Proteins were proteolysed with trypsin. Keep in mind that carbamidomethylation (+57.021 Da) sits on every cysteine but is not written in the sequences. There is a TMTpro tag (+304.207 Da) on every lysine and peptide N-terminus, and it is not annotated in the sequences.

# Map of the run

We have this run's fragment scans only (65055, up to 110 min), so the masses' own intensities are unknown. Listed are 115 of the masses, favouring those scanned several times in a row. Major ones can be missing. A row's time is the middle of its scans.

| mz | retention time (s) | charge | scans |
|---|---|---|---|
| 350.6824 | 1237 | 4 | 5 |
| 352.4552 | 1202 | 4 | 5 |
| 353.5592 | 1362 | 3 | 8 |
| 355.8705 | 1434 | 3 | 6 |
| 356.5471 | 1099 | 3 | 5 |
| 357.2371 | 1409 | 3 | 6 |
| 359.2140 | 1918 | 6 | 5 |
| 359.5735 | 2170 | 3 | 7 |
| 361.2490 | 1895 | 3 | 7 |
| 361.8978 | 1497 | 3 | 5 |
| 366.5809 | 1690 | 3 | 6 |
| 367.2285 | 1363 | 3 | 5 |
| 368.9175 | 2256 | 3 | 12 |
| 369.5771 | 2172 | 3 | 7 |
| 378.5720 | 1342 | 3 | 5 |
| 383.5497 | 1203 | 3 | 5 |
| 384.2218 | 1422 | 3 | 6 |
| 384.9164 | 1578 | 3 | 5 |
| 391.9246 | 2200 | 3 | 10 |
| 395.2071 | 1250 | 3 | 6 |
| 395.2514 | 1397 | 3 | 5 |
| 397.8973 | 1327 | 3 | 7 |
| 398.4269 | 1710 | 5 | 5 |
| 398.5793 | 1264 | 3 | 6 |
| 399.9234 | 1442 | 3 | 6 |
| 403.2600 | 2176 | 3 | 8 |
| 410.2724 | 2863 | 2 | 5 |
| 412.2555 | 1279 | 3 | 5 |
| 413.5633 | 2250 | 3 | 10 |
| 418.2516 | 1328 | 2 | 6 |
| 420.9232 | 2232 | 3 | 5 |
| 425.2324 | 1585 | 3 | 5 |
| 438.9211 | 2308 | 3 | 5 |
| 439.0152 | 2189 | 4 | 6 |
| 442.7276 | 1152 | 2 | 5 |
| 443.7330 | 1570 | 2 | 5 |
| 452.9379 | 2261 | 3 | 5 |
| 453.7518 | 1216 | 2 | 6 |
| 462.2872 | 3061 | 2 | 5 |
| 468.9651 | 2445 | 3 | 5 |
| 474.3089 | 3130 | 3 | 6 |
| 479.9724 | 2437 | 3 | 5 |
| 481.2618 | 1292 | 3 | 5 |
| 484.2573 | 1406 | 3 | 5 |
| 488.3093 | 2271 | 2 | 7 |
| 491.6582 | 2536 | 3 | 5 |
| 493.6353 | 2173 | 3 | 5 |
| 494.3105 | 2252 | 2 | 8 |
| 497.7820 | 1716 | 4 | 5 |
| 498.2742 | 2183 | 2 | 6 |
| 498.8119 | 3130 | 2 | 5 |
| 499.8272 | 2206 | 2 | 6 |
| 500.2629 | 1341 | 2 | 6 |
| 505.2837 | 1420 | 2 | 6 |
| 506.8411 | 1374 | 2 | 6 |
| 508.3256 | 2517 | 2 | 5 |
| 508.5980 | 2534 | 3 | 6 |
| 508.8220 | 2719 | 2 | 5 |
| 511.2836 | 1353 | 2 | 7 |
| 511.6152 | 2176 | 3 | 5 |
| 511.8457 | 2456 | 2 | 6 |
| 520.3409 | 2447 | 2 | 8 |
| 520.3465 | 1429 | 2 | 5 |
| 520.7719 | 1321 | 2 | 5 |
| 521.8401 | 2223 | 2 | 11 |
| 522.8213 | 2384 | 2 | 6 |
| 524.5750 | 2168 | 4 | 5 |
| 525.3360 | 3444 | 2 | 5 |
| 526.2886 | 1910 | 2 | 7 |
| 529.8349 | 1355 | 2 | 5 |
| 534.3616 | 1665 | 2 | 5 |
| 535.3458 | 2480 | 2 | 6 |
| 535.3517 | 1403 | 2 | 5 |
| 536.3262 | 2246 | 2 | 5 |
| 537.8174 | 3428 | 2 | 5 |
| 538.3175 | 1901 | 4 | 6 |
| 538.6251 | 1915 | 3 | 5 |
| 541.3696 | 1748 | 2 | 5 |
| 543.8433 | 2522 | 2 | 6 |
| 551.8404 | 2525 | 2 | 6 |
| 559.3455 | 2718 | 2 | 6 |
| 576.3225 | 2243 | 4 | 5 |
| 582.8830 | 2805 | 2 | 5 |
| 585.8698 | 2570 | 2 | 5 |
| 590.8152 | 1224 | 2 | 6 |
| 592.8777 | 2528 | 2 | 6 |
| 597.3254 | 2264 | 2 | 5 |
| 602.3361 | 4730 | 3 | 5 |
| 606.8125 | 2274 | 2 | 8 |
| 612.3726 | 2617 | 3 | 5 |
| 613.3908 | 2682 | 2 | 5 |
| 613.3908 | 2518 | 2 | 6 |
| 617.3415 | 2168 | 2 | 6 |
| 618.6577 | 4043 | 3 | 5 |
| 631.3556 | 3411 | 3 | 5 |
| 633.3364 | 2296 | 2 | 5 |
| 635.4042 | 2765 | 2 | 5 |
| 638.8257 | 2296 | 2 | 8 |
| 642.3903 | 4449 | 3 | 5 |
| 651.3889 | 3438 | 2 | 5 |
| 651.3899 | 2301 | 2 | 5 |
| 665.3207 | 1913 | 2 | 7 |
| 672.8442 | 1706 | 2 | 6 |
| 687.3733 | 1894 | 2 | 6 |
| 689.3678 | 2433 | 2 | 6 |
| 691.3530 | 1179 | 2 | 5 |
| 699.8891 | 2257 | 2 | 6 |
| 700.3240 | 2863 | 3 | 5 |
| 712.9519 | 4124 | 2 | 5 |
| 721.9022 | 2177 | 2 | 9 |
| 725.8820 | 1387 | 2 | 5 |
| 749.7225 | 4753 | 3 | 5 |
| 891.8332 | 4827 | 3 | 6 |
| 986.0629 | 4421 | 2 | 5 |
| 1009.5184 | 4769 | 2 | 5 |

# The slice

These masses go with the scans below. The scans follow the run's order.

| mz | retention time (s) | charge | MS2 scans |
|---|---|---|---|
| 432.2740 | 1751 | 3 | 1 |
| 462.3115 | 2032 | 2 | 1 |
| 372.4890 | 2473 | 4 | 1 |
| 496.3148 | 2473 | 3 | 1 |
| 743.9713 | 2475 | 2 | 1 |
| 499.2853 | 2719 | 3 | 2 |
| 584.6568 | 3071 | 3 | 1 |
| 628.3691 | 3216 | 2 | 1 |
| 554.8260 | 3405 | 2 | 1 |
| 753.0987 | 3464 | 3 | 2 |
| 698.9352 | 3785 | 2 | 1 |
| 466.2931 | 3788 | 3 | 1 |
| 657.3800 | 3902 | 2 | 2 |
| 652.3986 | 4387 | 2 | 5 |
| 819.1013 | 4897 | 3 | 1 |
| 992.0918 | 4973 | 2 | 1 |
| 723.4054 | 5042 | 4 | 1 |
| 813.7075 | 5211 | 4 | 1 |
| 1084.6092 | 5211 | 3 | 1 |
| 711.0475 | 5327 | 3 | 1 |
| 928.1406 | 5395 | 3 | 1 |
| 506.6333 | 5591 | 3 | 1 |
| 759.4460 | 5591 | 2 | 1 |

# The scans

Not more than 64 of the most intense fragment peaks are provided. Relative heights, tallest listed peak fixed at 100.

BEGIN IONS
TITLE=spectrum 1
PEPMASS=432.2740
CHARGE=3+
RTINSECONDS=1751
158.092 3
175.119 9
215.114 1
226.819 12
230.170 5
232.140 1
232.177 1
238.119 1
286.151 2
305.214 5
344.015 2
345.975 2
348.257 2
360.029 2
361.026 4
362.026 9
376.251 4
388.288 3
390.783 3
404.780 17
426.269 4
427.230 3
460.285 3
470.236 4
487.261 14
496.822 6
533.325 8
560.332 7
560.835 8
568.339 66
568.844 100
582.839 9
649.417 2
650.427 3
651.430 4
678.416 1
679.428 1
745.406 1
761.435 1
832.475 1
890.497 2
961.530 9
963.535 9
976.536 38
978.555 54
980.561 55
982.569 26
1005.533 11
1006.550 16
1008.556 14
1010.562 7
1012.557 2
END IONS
Best match: AKPSAGR
Confidence: 90%
Alternative assignments: n/a
Fragment assignments: 158.092 = y1-NH3 | 175.119 = y1 | 215.114 = y2-NH3 | 232.140 = y2 | 286.151 = y3-NH3 | 305.214 = intact tag | 348.257 = a1 | 376.251 = b1 | 404.780 = b2 2+ | 426.269 = parent-H2O 3+ | 460.285 = y6 2+ | 470.236 = y5-NH3 | 487.261 = y5 | 496.822 = b4 2+

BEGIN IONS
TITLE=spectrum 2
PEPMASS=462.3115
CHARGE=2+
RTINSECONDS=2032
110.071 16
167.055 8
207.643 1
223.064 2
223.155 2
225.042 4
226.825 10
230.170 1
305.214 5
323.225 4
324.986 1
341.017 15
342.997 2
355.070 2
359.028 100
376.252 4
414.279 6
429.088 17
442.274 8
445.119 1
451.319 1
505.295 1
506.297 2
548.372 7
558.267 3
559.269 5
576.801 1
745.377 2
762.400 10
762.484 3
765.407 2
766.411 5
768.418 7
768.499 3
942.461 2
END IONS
Best match: no reliable match

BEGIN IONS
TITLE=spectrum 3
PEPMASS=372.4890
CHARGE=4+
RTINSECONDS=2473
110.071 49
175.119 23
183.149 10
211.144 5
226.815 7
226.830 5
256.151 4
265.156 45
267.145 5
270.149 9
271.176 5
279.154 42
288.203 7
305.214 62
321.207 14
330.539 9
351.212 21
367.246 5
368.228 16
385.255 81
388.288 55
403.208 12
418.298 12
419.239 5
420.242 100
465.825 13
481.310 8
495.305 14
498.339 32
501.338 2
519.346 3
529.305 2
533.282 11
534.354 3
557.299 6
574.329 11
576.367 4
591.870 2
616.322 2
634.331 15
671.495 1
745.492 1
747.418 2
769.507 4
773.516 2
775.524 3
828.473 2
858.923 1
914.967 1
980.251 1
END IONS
Best match: DHKLPIR
Confidence: 99%
Alternative assignments: n/a
Fragment assignments: 110.071 = imm(H) | 175.119 = y1 | 183.149 = int LP-CO | 211.144 = int LP | 270.149 = b2-H2O 2+ | 271.176 = y2-NH3 | 279.154 = b2 2+ | 288.203 = y2 | 305.214 = intact tag | 330.539 = b3 3+ | 367.246 = y3-H2O | 385.255 = y3 | 420.242 = b1 | 465.825 = y5 2+ | 481.310 = y4-NH3 | 495.305 = b3 2+ | 498.339 = y4 | 529.305 = a2 | 534.354 = y6 2+ | 557.299 = b2

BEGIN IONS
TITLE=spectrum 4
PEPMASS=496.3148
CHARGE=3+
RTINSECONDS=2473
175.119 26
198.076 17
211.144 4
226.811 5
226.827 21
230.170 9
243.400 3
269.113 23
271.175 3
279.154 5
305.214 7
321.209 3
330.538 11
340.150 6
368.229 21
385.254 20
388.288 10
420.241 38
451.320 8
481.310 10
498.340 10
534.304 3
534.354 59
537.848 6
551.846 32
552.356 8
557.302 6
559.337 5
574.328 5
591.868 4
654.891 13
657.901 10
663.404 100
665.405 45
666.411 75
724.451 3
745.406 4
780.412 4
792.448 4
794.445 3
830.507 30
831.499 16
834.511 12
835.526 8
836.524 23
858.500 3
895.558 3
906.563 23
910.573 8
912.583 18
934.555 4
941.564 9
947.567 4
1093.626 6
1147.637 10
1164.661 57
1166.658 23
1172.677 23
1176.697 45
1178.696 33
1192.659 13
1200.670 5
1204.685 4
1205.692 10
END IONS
The same neutral mass as scan 3, at another charge and at about the same time. Shared peaks include scan 3's b1, b2, b2 2+, y1, y3, y4 and y6 2+.
Best match: DHKLPIR
Confidence: 95%
Alternative assignments: n/a
Fragment assignments: 175.119 = y1 | 271.175 = y2-NH3 | 279.154 = b2 2+ | 305.214 = intact tag | 368.229 = y3-NH3 | 385.254 = y3 | 420.241 = b1 | 481.310 = y4-NH3 | 498.340 = y4 | 534.354 = y6 2+ | 551.846 = b4 2+ | 557.302 = b2

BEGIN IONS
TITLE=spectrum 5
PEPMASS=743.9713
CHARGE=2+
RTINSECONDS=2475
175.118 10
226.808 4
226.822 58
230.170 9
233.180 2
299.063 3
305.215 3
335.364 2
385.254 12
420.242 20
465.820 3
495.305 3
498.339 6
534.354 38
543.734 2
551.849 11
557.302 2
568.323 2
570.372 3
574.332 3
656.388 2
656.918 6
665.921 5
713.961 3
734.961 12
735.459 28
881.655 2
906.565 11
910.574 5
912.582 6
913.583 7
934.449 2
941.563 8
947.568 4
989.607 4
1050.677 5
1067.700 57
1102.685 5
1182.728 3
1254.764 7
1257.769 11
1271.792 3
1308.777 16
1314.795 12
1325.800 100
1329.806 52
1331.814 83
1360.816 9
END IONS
The same neutral mass as scan 3, at another charge and at about the same time. Shared peaks include that scan's b1, b2, y1, y3, y4, y5 2+ and y6 2+.
Best match: DHKLPIR
Confidence: 95%
Alternative assignments: n/a
Fragment assignments: 175.118 = y1 | 305.215 = intact tag | 385.254 = y3 | 420.242 = b1 | 465.820 = y5 2+ | 498.339 = y4 | 534.354 = y6 2+ | 551.849 = b4 2+ | 557.302 = b2 | 656.918 = b6 2+ | 734.961 = parent-H2O 2+ | 735.459 = parent-NH3 2+ | 989.607 = b3 | 1050.677 = y6-NH3 | 1067.700 = y6 | 1102.685 = b4 | 1182.728 = b5-NH3

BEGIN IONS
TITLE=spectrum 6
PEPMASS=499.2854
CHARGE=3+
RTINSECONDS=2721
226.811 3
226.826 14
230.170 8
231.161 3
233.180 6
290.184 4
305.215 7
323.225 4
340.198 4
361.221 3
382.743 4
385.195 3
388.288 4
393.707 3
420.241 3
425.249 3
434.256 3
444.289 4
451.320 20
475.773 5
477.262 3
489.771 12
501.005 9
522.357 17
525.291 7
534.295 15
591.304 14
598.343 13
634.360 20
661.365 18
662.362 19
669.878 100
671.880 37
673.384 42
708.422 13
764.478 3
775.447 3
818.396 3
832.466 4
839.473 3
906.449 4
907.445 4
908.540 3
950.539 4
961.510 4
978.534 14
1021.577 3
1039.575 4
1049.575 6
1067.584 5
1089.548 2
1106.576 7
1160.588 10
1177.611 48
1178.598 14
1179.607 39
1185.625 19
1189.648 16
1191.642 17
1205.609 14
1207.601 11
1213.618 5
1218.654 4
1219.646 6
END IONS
Best match: none found

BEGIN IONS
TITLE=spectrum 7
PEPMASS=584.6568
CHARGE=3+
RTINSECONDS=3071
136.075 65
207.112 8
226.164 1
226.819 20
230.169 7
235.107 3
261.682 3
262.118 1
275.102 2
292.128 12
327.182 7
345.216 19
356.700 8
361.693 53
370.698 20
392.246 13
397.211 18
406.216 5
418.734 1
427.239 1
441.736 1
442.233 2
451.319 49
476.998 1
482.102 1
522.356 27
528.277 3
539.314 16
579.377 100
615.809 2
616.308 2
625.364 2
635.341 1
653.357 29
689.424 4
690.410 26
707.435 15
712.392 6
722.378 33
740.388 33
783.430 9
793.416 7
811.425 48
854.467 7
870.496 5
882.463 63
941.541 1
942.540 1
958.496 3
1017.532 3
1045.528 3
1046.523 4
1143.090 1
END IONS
Best match: SFNSAAYQGAK
Confidence: 99%
Alternative assignments: n/a
Fragment assignments: 136.075 = imm(Y) | 207.112 = int AY-CO | 226.164 = y1 2+ | 235.107 = int AY | 261.682 = y2 2+ | 262.118 = int FN | 292.128 = int YQ | 392.246 = b1 | 427.239 = y5-NH3 2+ | 451.319 = y1 | 522.356 = y2 | 539.314 = b2 | 579.377 = y3 | 625.364 = a3 | 635.341 = b3-H2O | 653.357 = b3 | 689.424 = y4-H2O | 690.410 = y4-NH3 | 707.435 = y4 | 712.392 = a4 | 722.378 = b4-H2O | 740.388 = b4 | 783.430 = a5 | 793.416 = b5-H2O | 811.425 = b5 | 854.467 = a6 | 870.496 = y5 | 882.463 = b6 | 941.541 = y6 | 942.540 = y6 M+1 | 1017.532 = a7 | 1045.528 = b7

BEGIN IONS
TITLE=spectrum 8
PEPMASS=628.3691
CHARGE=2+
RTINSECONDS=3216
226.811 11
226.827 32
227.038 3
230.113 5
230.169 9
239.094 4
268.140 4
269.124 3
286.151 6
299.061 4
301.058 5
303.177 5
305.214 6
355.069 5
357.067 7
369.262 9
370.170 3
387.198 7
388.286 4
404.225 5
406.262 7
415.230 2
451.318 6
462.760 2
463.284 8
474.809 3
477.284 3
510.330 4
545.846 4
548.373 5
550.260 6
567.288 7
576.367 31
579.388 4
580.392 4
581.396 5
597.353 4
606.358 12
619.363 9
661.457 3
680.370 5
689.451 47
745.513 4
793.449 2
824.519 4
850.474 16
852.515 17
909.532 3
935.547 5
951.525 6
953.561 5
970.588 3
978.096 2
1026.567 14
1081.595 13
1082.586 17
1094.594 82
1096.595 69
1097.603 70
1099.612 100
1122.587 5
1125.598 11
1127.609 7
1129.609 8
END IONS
Best match: TGLLYTQR
Confidence: 99%
Alternative assignments: n/a
Fragment assignments: 286.151 = y2-NH3 | 303.177 = y2 | 305.214 = intact tag | 387.198 = y3-NH3 | 404.225 = y3 | 406.262 = b1 | 463.284 = b2 | 548.373 = a3 | 550.260 = y4-NH3 | 567.288 = y4 | 576.367 = b3 | 619.363 = parent-H2O 2+ | 661.457 = a4 | 680.370 = y5 | 689.451 = b4 | 793.449 = y6 | 824.519 = a5 | 850.474 = y7 | 852.515 = b5 | 935.547 = b6-H2O | 953.561 = b6

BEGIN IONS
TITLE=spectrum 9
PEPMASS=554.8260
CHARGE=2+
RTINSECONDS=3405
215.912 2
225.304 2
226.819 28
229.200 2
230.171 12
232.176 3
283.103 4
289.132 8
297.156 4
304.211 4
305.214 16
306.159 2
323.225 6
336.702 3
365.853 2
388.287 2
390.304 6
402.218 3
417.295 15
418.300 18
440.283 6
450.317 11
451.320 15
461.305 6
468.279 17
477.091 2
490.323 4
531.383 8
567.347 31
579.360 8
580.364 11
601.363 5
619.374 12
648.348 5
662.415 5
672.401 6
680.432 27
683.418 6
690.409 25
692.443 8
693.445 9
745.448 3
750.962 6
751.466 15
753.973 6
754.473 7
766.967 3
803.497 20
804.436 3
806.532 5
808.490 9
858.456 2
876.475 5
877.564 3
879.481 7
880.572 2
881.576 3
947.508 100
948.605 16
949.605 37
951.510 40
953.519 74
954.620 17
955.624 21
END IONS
Best match: GVASALMR
Confidence: 90%
Alternative assignments: n/a
Fragment assignments: 289.132 = y2-NH3 | 305.214 = intact tag | 306.159 = y2 | 402.218 = y3-NH3 | 461.305 = b2 | 601.363 = b4-H2O | 619.374 = b4 | 648.348 = y6 | 662.415 = a5 | 672.401 = b5-H2O | 690.409 = b5 | 803.497 = b6

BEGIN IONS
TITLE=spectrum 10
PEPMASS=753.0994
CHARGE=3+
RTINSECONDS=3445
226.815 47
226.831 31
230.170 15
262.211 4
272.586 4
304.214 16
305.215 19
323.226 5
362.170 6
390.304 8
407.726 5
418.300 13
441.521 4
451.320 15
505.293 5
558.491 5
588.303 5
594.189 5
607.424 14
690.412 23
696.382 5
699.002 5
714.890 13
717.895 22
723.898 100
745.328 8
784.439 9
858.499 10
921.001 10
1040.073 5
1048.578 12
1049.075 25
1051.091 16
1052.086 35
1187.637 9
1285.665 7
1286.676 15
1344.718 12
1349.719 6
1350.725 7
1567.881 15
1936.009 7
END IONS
Best match: ISGQPAIVTSYNDKR
Confidence: 90%
Alternative assignments: n/a
Fragment assignments: 304.214 = y2 2+ | 305.215 = intact tag | 390.304 = a1 | 418.300 = b1 | 607.424 = y2 | 690.412 = b4 | 784.439 = y11 2+ | 858.499 = b6 | 1187.637 = y7 | 1567.881 = y11

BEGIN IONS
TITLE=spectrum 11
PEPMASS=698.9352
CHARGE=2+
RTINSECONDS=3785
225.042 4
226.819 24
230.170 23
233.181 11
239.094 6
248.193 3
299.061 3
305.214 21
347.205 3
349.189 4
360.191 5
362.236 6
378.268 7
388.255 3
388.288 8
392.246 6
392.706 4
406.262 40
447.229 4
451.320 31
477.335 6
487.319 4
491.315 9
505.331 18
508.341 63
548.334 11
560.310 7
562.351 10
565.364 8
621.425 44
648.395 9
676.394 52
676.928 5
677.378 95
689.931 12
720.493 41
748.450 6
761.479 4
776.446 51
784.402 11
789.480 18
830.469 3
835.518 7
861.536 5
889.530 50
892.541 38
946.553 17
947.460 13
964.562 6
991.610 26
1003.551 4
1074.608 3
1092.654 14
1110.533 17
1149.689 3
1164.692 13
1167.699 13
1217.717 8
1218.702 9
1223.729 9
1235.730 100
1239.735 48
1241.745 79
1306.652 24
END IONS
Best match: TVGDVLGK
Confidence: 99%
Alternative assignments: n/a
Fragment assignments: 305.214 = intact tag | 378.268 = a1 | 406.262 = b1 | 451.320 = y1 | 477.335 = a2 | 487.319 = b2-H2O | 491.315 = y2-NH3 | 505.331 = b2 | 508.341 = y2 | 562.351 = b3 | 621.425 = y3 | 677.378 = b4 | 689.931 = parent-H2O 2+ | 720.493 = y4 | 748.450 = a5 | 776.446 = b5 | 835.518 = y5 | 861.536 = a6 | 889.530 = b6 | 892.541 = y6 | 946.553 = b7 | 991.610 = y7

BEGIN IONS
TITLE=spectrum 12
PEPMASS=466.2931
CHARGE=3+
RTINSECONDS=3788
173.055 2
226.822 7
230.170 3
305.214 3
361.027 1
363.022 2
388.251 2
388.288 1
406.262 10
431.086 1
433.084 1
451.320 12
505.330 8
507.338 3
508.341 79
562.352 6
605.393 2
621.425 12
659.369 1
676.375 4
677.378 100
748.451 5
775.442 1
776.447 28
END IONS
Same neutral mass as scan 11, at another charge and at about the same time. Recurring here: scan 11's b1, b2, b3, b4, b5, y1, y2 and y3.
Best match: TVGDVLGK
Confidence: 99%
Alternative assignments: n/a
Fragment assignments: 173.055 = int GD | 305.214 = intact tag | 406.262 = b1 | 451.320 = y1 | 505.330 = b2 | 508.341 = y2 | 562.352 = b3 | 621.425 = y3 | 659.369 = b4-H2O | 677.378 = b4 | 748.451 = a5 | 776.447 = b5

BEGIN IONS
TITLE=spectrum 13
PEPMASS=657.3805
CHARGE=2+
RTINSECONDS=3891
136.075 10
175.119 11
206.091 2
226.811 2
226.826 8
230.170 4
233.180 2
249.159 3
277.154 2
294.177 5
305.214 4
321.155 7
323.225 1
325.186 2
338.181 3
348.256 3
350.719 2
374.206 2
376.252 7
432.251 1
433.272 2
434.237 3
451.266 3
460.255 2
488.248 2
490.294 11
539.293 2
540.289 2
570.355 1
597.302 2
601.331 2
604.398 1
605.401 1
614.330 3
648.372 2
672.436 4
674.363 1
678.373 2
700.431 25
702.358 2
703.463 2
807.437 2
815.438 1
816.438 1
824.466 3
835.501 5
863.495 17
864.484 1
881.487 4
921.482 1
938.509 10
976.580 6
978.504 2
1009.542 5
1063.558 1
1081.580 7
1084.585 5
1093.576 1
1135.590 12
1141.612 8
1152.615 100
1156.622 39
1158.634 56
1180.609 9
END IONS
Best match: AGGPLYLYR
Confidence: 99%
Alternative assignments: n/a
Fragment assignments: 136.075 = imm(Y) | 175.119 = y1 | 305.214 = intact tag | 321.155 = y2-NH3 | 325.186 = int GGPL | 338.181 = y2 | 348.256 = a1 | 374.206 = int PLY | 376.252 = b1 | 433.272 = b2 | 434.237 = y3-NH3 | 451.266 = y3 | 490.294 = b3 | 597.302 = y4-NH3 | 614.330 = y4 | 648.372 = parent-H2O 2+ | 672.436 = a5 | 700.431 = b5 | 807.437 = y6-NH3 | 824.466 = y6 | 835.501 = a6 | 863.495 = b6 | 881.487 = y7 | 921.482 = y8-NH3 | 938.509 = y8 | 976.580 = b7

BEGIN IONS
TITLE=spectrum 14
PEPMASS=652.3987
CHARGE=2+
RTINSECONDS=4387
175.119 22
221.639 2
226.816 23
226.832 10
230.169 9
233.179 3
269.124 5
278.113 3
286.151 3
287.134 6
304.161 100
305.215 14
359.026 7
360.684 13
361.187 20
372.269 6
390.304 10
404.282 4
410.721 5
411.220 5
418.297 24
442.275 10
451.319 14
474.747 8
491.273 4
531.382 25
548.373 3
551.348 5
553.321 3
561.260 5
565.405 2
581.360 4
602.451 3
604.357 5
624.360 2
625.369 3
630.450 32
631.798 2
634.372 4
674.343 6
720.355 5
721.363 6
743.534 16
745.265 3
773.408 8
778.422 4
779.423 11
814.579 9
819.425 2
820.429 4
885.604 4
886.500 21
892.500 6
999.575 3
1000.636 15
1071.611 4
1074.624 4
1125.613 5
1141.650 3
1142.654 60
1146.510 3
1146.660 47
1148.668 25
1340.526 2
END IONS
Best match: ILVIAADER
Confidence: 99%
Alternative assignments: n/a
Fragment assignments: 175.119 = y1 | 286.151 = y2-H2O | 287.134 = y2-NH3 | 304.161 = y2 | 305.215 = intact tag | 390.304 = a1 | 418.297 = b1 | 531.382 = b2 | 561.260 = y5 | 602.451 = a3 | 630.450 = b3 | 674.343 = y6 | 743.534 = b4 | 773.408 = y7 | 814.579 = b5 | 885.604 = b6 | 886.500 = y8 | 1000.636 = b7

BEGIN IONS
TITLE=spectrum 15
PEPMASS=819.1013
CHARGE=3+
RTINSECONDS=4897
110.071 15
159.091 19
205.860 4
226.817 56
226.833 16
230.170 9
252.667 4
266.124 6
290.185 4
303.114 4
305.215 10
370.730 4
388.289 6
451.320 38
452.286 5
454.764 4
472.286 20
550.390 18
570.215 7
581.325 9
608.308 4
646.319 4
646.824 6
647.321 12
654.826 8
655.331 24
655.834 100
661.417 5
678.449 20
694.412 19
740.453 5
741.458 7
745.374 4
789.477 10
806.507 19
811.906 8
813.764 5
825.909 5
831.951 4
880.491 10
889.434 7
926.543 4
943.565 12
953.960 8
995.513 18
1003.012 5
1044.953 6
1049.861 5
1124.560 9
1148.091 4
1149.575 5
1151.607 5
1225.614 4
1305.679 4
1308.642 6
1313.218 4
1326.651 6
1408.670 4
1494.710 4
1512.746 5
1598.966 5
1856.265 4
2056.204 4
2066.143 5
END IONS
Best match: FELWDETTWHQQVK
Confidence: 99%
Alternative assignments: n/a
Fragment assignments: 110.071 = imm(H) | 159.091 = imm(W) | 266.124 = int HQ | 305.215 = intact tag | 451.320 = y1 | 452.286 = b1 | 472.286 = y5 2+ | 550.390 = y2 | 581.325 = b2 | 661.417 = y3-NH3 | 678.449 = y3 | 694.412 = b3 | 789.477 = y4-NH3 | 806.507 = y4 | 880.491 = b4 | 889.434 = b11 2+ | 926.543 = y5-NH3 | 943.565 = y5 | 995.513 = b5 | 1124.560 = b6 | 1225.614 = b7 | 1308.642 = b8-H2O | 1326.651 = b8 | 1494.710 = b9-H2O | 1512.746 = b9

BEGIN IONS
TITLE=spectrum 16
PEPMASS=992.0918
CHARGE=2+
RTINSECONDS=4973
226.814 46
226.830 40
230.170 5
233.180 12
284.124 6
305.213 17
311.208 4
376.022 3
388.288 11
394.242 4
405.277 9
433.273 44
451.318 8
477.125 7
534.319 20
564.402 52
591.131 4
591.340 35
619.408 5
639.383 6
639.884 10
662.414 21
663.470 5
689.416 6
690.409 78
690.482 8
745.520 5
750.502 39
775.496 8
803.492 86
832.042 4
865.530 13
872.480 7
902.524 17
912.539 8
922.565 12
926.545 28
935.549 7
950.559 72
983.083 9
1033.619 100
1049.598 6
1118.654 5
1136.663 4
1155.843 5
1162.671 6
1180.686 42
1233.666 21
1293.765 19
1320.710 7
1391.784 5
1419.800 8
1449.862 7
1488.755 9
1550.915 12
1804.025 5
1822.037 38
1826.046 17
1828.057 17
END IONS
Best match: QTGVIFPADSVKL
Confidence: 99%
Alternative assignments: n/a
Fragment assignments: 284.124 = int PAD | 305.213 = intact tag | 405.277 = a1 | 433.273 = b1 | 534.319 = b2 | 564.402 = y2 | 591.340 = b3 | 619.408 = int SVK | 662.414 = a4 | 663.470 = y3 | 690.409 = b4 | 750.502 = y4 | 775.496 = a5 | 803.492 = b5 | 865.530 = y5 | 902.524 = int PADSVK | 922.565 = a6 | 926.545 = b12 2+ | 950.559 = b6 | 983.083 = parent-H2O 2+ | 1033.619 = y7 | 1118.654 = b8 | 1162.671 = y8-H2O | 1180.686 = y8 | 1233.666 = b9 | 1293.765 = y9 | 1320.710 = b10 | 1449.862 = y11 | 1550.915 = y12

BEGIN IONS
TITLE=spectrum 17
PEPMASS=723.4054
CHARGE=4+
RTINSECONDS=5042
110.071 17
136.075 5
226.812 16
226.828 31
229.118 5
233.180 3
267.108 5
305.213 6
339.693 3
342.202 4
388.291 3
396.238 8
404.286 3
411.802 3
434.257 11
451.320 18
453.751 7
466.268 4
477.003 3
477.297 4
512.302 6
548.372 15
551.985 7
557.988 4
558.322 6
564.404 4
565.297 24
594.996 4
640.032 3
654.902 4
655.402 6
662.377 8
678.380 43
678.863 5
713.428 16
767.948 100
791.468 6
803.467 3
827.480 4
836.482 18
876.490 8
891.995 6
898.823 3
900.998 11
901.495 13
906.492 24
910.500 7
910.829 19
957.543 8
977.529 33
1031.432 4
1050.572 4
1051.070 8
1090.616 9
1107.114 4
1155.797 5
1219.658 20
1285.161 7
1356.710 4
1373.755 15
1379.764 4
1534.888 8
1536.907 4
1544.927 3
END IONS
Best match: EMLLDAIEHPEKYPNLTIR
Confidence: 99%
Alternative assignments: n/a
Fragment assignments: 110.071 = imm(H) | 136.075 = imm(Y) | 229.118 = int LD | 267.108 = int EH | 305.213 = intact tag | 342.202 = int LLD | 434.257 = b1 | 512.302 = y10 3+ | 557.988 = y11 3+ | 558.322 = y11 3+ M+1 | 565.297 = b2 | 654.902 = y8 2+ | 655.402 = y8 2+ M+1 | 662.377 = y14 3+ | 678.380 = b3 | 678.863 = b9 2+ | 713.428 = y6 | 767.948 = y10 2+ | 791.468 = b4 | 827.480 = y11-H2O 2+ | 836.482 = y11 2+ | 876.490 = y7 | 891.995 = y12-H2O 2+ | 900.998 = y12 2+ | 901.495 = y12 2+ M+1 | 906.492 = b5 | 957.543 = y13 2+ | 977.529 = b6 | 1050.572 = y15 2+ | 1051.070 = y15 2+ M+1 | 1090.616 = b7 | 1107.114 = y16 2+ | 1219.658 = b8 | 1356.710 = b9 | 1534.888 = y10

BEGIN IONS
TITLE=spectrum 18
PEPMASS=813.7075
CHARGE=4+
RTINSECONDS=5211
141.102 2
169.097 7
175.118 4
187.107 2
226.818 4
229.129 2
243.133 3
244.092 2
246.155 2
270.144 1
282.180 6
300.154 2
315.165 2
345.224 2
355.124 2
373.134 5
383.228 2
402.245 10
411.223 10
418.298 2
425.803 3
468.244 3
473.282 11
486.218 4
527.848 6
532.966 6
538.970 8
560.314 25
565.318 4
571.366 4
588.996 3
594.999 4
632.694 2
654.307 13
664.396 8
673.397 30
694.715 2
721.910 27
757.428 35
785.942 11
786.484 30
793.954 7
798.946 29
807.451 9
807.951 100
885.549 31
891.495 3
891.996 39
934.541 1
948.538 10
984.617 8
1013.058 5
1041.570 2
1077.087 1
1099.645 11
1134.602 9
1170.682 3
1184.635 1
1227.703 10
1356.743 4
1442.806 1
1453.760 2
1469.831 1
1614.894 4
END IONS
Best match: IKGFSGEDATPALEGADVVLISAGVAR
Confidence: 99%
Alternative assignments: n/a
Fragment assignments: 141.102 = int PA-CO | 169.097 = int PA | 175.118 = y1 | 229.129 = y2-NH3 | 243.133 = int LE | 244.092 = int GAD | 246.155 = y2 | 270.144 = int ATP | 282.180 = int PAL | 300.154 = int LEG | 315.165 = int SAGV | 345.224 = y3 | 373.134 = int GEDA | 383.228 = int TPAL | 402.245 = y4 | 411.223 = int PALE | 418.298 = b1 | 425.803 = b2 2+ | 468.244 = int PALEG | 473.282 = y5 | 527.848 = b4 2+ | 560.314 = y6 | 571.366 = b5 2+ | 664.396 = b7 2+ | 673.397 = y7 | 721.910 = b8 2+ | 757.428 = b9 2+ | 786.484 = y8 | 798.946 = b10-H2O 2+ | 807.951 = b10 2+ | 885.549 = y9 | 891.996 = b12 2+ | 948.538 = b13 2+ | 984.617 = y10 | 1013.058 = b14 2+ | 1041.570 = b15 2+ | 1077.087 = b16 2+ | 1099.645 = y11 | 1134.602 = b17 2+ | 1170.682 = y12 | 1227.703 = y13 | 1356.743 = y14 | 1442.806 = b8 | 1469.831 = y15 | 1614.894 = b10

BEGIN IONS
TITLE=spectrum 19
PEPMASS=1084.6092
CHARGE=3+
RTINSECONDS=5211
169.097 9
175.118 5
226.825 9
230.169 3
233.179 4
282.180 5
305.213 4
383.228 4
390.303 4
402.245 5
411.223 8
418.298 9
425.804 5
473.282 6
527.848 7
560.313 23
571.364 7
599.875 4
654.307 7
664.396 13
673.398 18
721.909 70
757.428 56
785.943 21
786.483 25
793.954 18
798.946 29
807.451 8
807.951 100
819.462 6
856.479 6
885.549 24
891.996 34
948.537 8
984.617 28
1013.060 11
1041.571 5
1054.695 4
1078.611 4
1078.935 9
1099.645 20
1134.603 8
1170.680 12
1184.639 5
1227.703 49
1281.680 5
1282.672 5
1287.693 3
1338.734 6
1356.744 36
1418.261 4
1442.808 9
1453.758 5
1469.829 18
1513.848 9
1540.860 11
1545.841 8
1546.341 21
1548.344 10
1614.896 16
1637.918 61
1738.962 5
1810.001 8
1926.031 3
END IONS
Same neutral mass as scan 18, at another charge and at about the same time. The peaks in common include scan 18's y8, y9, y10, y11, y12, y13, y14 and y15.
Best match: IKGFSGEDATPALEGADVVLISAGVAR
Confidence: 99%
Alternative assignments: n/a
Fragment assignments: 169.097 = int PA | 175.118 = y1 | 282.180 = int PAL | 305.213 = intact tag | 383.228 = int TPAL | 390.303 = a1 | 402.245 = y4 | 411.223 = int PALE | 418.298 = b1 | 425.804 = b2 2+ | 473.282 = y5 | 527.848 = b4 2+ | 560.313 = y6 | 571.364 = b5 2+ | 599.875 = b6 2+ | 664.396 = b7 2+ | 673.398 = y7 | 721.909 = b8 2+ | 757.428 = b9 2+ | 786.483 = y8 | 798.946 = b10-H2O 2+ | 807.951 = b10 2+ | 819.462 = y17 2+ | 856.479 = b11 2+ | 885.549 = y9 | 891.996 = b12 2+ | 948.537 = b13 2+ | 984.617 = y10 | 1013.060 = b14 2+ | 1041.571 = b15 2+ | 1054.695 = b4 | 1078.611 = parent-H2O 3+ | 1078.935 = parent-NH3 3+ | 1099.645 = y11 | 1134.603 = b17 2+ | 1170.680 = y12 | 1227.703 = y13 | 1338.734 = y14-H2O | 1356.744 = y14 | 1442.808 = b8 | 1469.829 = y15 | 1513.848 = b9 | 1540.860 = y16 | 1614.896 = b10 | 1637.918 = y17 | 1738.962 = y18 | 1810.001 = y19

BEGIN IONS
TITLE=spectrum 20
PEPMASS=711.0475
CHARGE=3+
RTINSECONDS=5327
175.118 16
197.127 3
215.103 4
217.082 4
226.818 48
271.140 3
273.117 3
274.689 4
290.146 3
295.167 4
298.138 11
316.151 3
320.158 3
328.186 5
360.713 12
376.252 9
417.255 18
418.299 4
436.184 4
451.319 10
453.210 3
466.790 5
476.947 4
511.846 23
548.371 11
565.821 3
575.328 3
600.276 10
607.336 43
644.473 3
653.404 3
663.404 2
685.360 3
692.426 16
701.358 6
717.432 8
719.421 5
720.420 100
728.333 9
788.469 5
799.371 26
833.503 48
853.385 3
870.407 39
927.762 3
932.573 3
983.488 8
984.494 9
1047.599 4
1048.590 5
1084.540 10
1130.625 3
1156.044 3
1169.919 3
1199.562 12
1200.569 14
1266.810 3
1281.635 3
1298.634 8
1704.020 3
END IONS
Best match: ASSGLIVDTLAAQFYDR
Confidence: 99%
Alternative assignments: n/a
Fragment assignments: 175.118 = y1 | 215.103 = int VD | 217.082 = int DT | 271.140 = int AAQ | 273.117 = y2-NH3 | 290.146 = y2 | 298.138 = int VDT-H2O | 316.151 = int VDT | 328.186 = int IVD | 376.252 = b1 | 436.184 = y3-NH3 | 453.210 = y3 | 600.276 = y4 | 607.336 = b4 | 692.426 = a5 | 720.420 = b5 | 728.333 = y5 | 799.371 = y6 | 833.503 = b6 | 853.385 = y7-NH3 | 870.407 = y7 | 932.573 = b7 | 983.488 = y8 | 984.494 = y8 M+1 | 1047.599 = b8 | 1084.540 = y9 | 1130.625 = b9-H2O | 1199.562 = y10 | 1200.569 = y10 M+1 | 1298.634 = y11

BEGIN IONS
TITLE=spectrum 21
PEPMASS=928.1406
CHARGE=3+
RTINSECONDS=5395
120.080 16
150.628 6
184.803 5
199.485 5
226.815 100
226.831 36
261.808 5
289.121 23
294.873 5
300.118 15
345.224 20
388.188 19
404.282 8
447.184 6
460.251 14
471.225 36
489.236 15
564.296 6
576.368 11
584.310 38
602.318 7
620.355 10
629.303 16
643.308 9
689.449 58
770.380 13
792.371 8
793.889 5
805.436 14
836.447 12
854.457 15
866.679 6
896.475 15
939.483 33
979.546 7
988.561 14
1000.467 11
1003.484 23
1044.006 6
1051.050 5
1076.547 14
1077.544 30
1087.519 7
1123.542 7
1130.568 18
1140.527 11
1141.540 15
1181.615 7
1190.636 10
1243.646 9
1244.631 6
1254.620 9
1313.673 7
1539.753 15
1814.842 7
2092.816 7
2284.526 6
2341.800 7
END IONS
Best match: VTDFSFELPESLIAHYPMPER
Confidence: 90%
Alternative assignments: n/a
Fragment assignments: 120.080 = imm(F) | 404.282 = b1 | 620.355 = b3 | 629.303 = y5 | 770.380 = y13 2+ | 792.371 = y6 | 836.447 = b5-H2O | 854.457 = b5 | 1000.467 = y8 | 1077.544 = b16 2+ | 1130.568 = b7 | 1243.646 = b8 | 1313.673 = y11 | 1539.753 = y13

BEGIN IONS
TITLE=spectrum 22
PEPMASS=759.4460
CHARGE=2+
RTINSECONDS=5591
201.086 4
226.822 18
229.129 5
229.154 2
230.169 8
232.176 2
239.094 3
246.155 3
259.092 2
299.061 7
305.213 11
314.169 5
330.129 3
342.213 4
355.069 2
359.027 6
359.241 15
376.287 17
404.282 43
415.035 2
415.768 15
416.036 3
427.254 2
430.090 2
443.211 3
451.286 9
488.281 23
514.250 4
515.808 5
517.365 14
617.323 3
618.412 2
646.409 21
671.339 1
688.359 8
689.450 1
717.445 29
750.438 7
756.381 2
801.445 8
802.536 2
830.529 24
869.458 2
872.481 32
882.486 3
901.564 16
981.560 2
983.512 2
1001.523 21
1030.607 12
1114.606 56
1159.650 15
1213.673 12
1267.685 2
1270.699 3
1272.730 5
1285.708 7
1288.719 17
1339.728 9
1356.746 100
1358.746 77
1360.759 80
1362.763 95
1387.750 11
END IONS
Best match: VLEALAEELAR
Confidence: 99%
Alternative assignments: n/a
Fragment assignments: 201.086 = int EA | 229.129 = y2-NH3 | 246.155 = y2 | 259.092 = int EE | 305.213 = intact tag | 314.169 = int LEA | 330.129 = int AEE | 342.213 = y3-NH3 | 359.241 = y3 | 376.287 = a1 | 404.282 = b1 | 427.254 = int LEAL | 443.211 = int LAEE | 488.281 = y4 | 517.365 = b2 | 617.323 = y5 | 618.412 = a3 | 646.409 = b3 | 671.339 = y6-NH3 | 688.359 = y6 | 689.450 = a4 | 717.445 = b4 | 750.438 = parent-H2O 2+ | 801.445 = y7 | 802.536 = a5 | 830.529 = b5 | 872.481 = y8 | 901.564 = b6 | 983.512 = y9-H2O | 1001.523 = y9 | 1030.607 = b7 | 1114.606 = y10 | 1159.650 = b8 | 1272.730 = b9

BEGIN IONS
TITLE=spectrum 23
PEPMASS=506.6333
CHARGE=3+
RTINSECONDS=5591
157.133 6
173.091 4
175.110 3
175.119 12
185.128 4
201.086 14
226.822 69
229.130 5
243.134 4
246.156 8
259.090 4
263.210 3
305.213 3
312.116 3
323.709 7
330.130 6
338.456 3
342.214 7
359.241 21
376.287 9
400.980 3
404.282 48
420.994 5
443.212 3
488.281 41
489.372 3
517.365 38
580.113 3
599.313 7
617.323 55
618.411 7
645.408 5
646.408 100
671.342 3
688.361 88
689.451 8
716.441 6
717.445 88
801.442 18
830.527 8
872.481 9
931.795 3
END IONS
The same neutral mass as scan 22, at another charge and at about the same time. Recurring here: scan 22's b5, y2, y3, y4, y5, y6, y7 and y8.
Best match: VLEALAEELAR
Confidence: 99%
Alternative assignments: n/a
Fragment assignments: 157.133 = int AL-CO | 173.091 = int EA-CO | 175.119 = y1 | 185.128 = int AL | 201.086 = int EA | 229.130 = y2-NH3 | 243.134 = int LE | 246.156 = y2 | 259.090 = int EE | 305.213 = intact tag | 312.116 = int AEE-H2O | 330.130 = int AEE | 342.214 = y3-NH3 | 359.241 = y3 | 376.287 = a1 | 404.282 = b1 | 443.212 = int LAEE | 488.281 = y4 | 489.372 = a2 | 517.365 = b2 | 599.313 = y5-H2O | 617.323 = y5 | 618.411 = a3 | 646.408 = b3 | 688.361 = y6 | 689.451 = a4 | 717.445 = b4 | 801.442 = y7 | 830.527 = b5 | 872.481 = y8

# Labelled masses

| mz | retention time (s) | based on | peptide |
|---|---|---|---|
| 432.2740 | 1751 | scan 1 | AKPSAGR |
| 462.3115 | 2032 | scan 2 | unlabelled |
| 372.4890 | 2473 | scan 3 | DHKLPIR |
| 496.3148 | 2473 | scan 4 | DHKLPIR |
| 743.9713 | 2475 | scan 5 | DHKLPIR |
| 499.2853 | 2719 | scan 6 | unlabelled |
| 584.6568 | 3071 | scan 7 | SFNSAAYQGAK |
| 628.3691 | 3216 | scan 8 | TGLLYTQR |
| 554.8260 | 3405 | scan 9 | GVASALMR |
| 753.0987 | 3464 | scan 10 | ISGQPAIVTSYNDKR |
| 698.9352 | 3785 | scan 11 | TVGDVLGK |
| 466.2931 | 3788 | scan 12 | TVGDVLGK |
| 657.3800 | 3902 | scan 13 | AGGPLYLYR |
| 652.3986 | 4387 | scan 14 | ILVIAADER |
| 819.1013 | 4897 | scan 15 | FELWDETTWHQQVK |
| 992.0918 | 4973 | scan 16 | QTGVIFPADSVKL |
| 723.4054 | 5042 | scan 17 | EMLLDAIEHPEKYPNLTIR |
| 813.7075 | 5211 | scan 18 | IKGFSGEDATPALEGADVVLISAGVAR |
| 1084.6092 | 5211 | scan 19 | IKGFSGEDATPALEGADVVLISAGVAR |
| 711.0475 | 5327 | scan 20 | ASSGLIVDTLAAQFYDR |
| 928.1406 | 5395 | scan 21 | VTDFSFELPESLIAHYPMPER |
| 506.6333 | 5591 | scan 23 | VLEALAEELAR |
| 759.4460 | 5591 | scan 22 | VLEALAEELAR |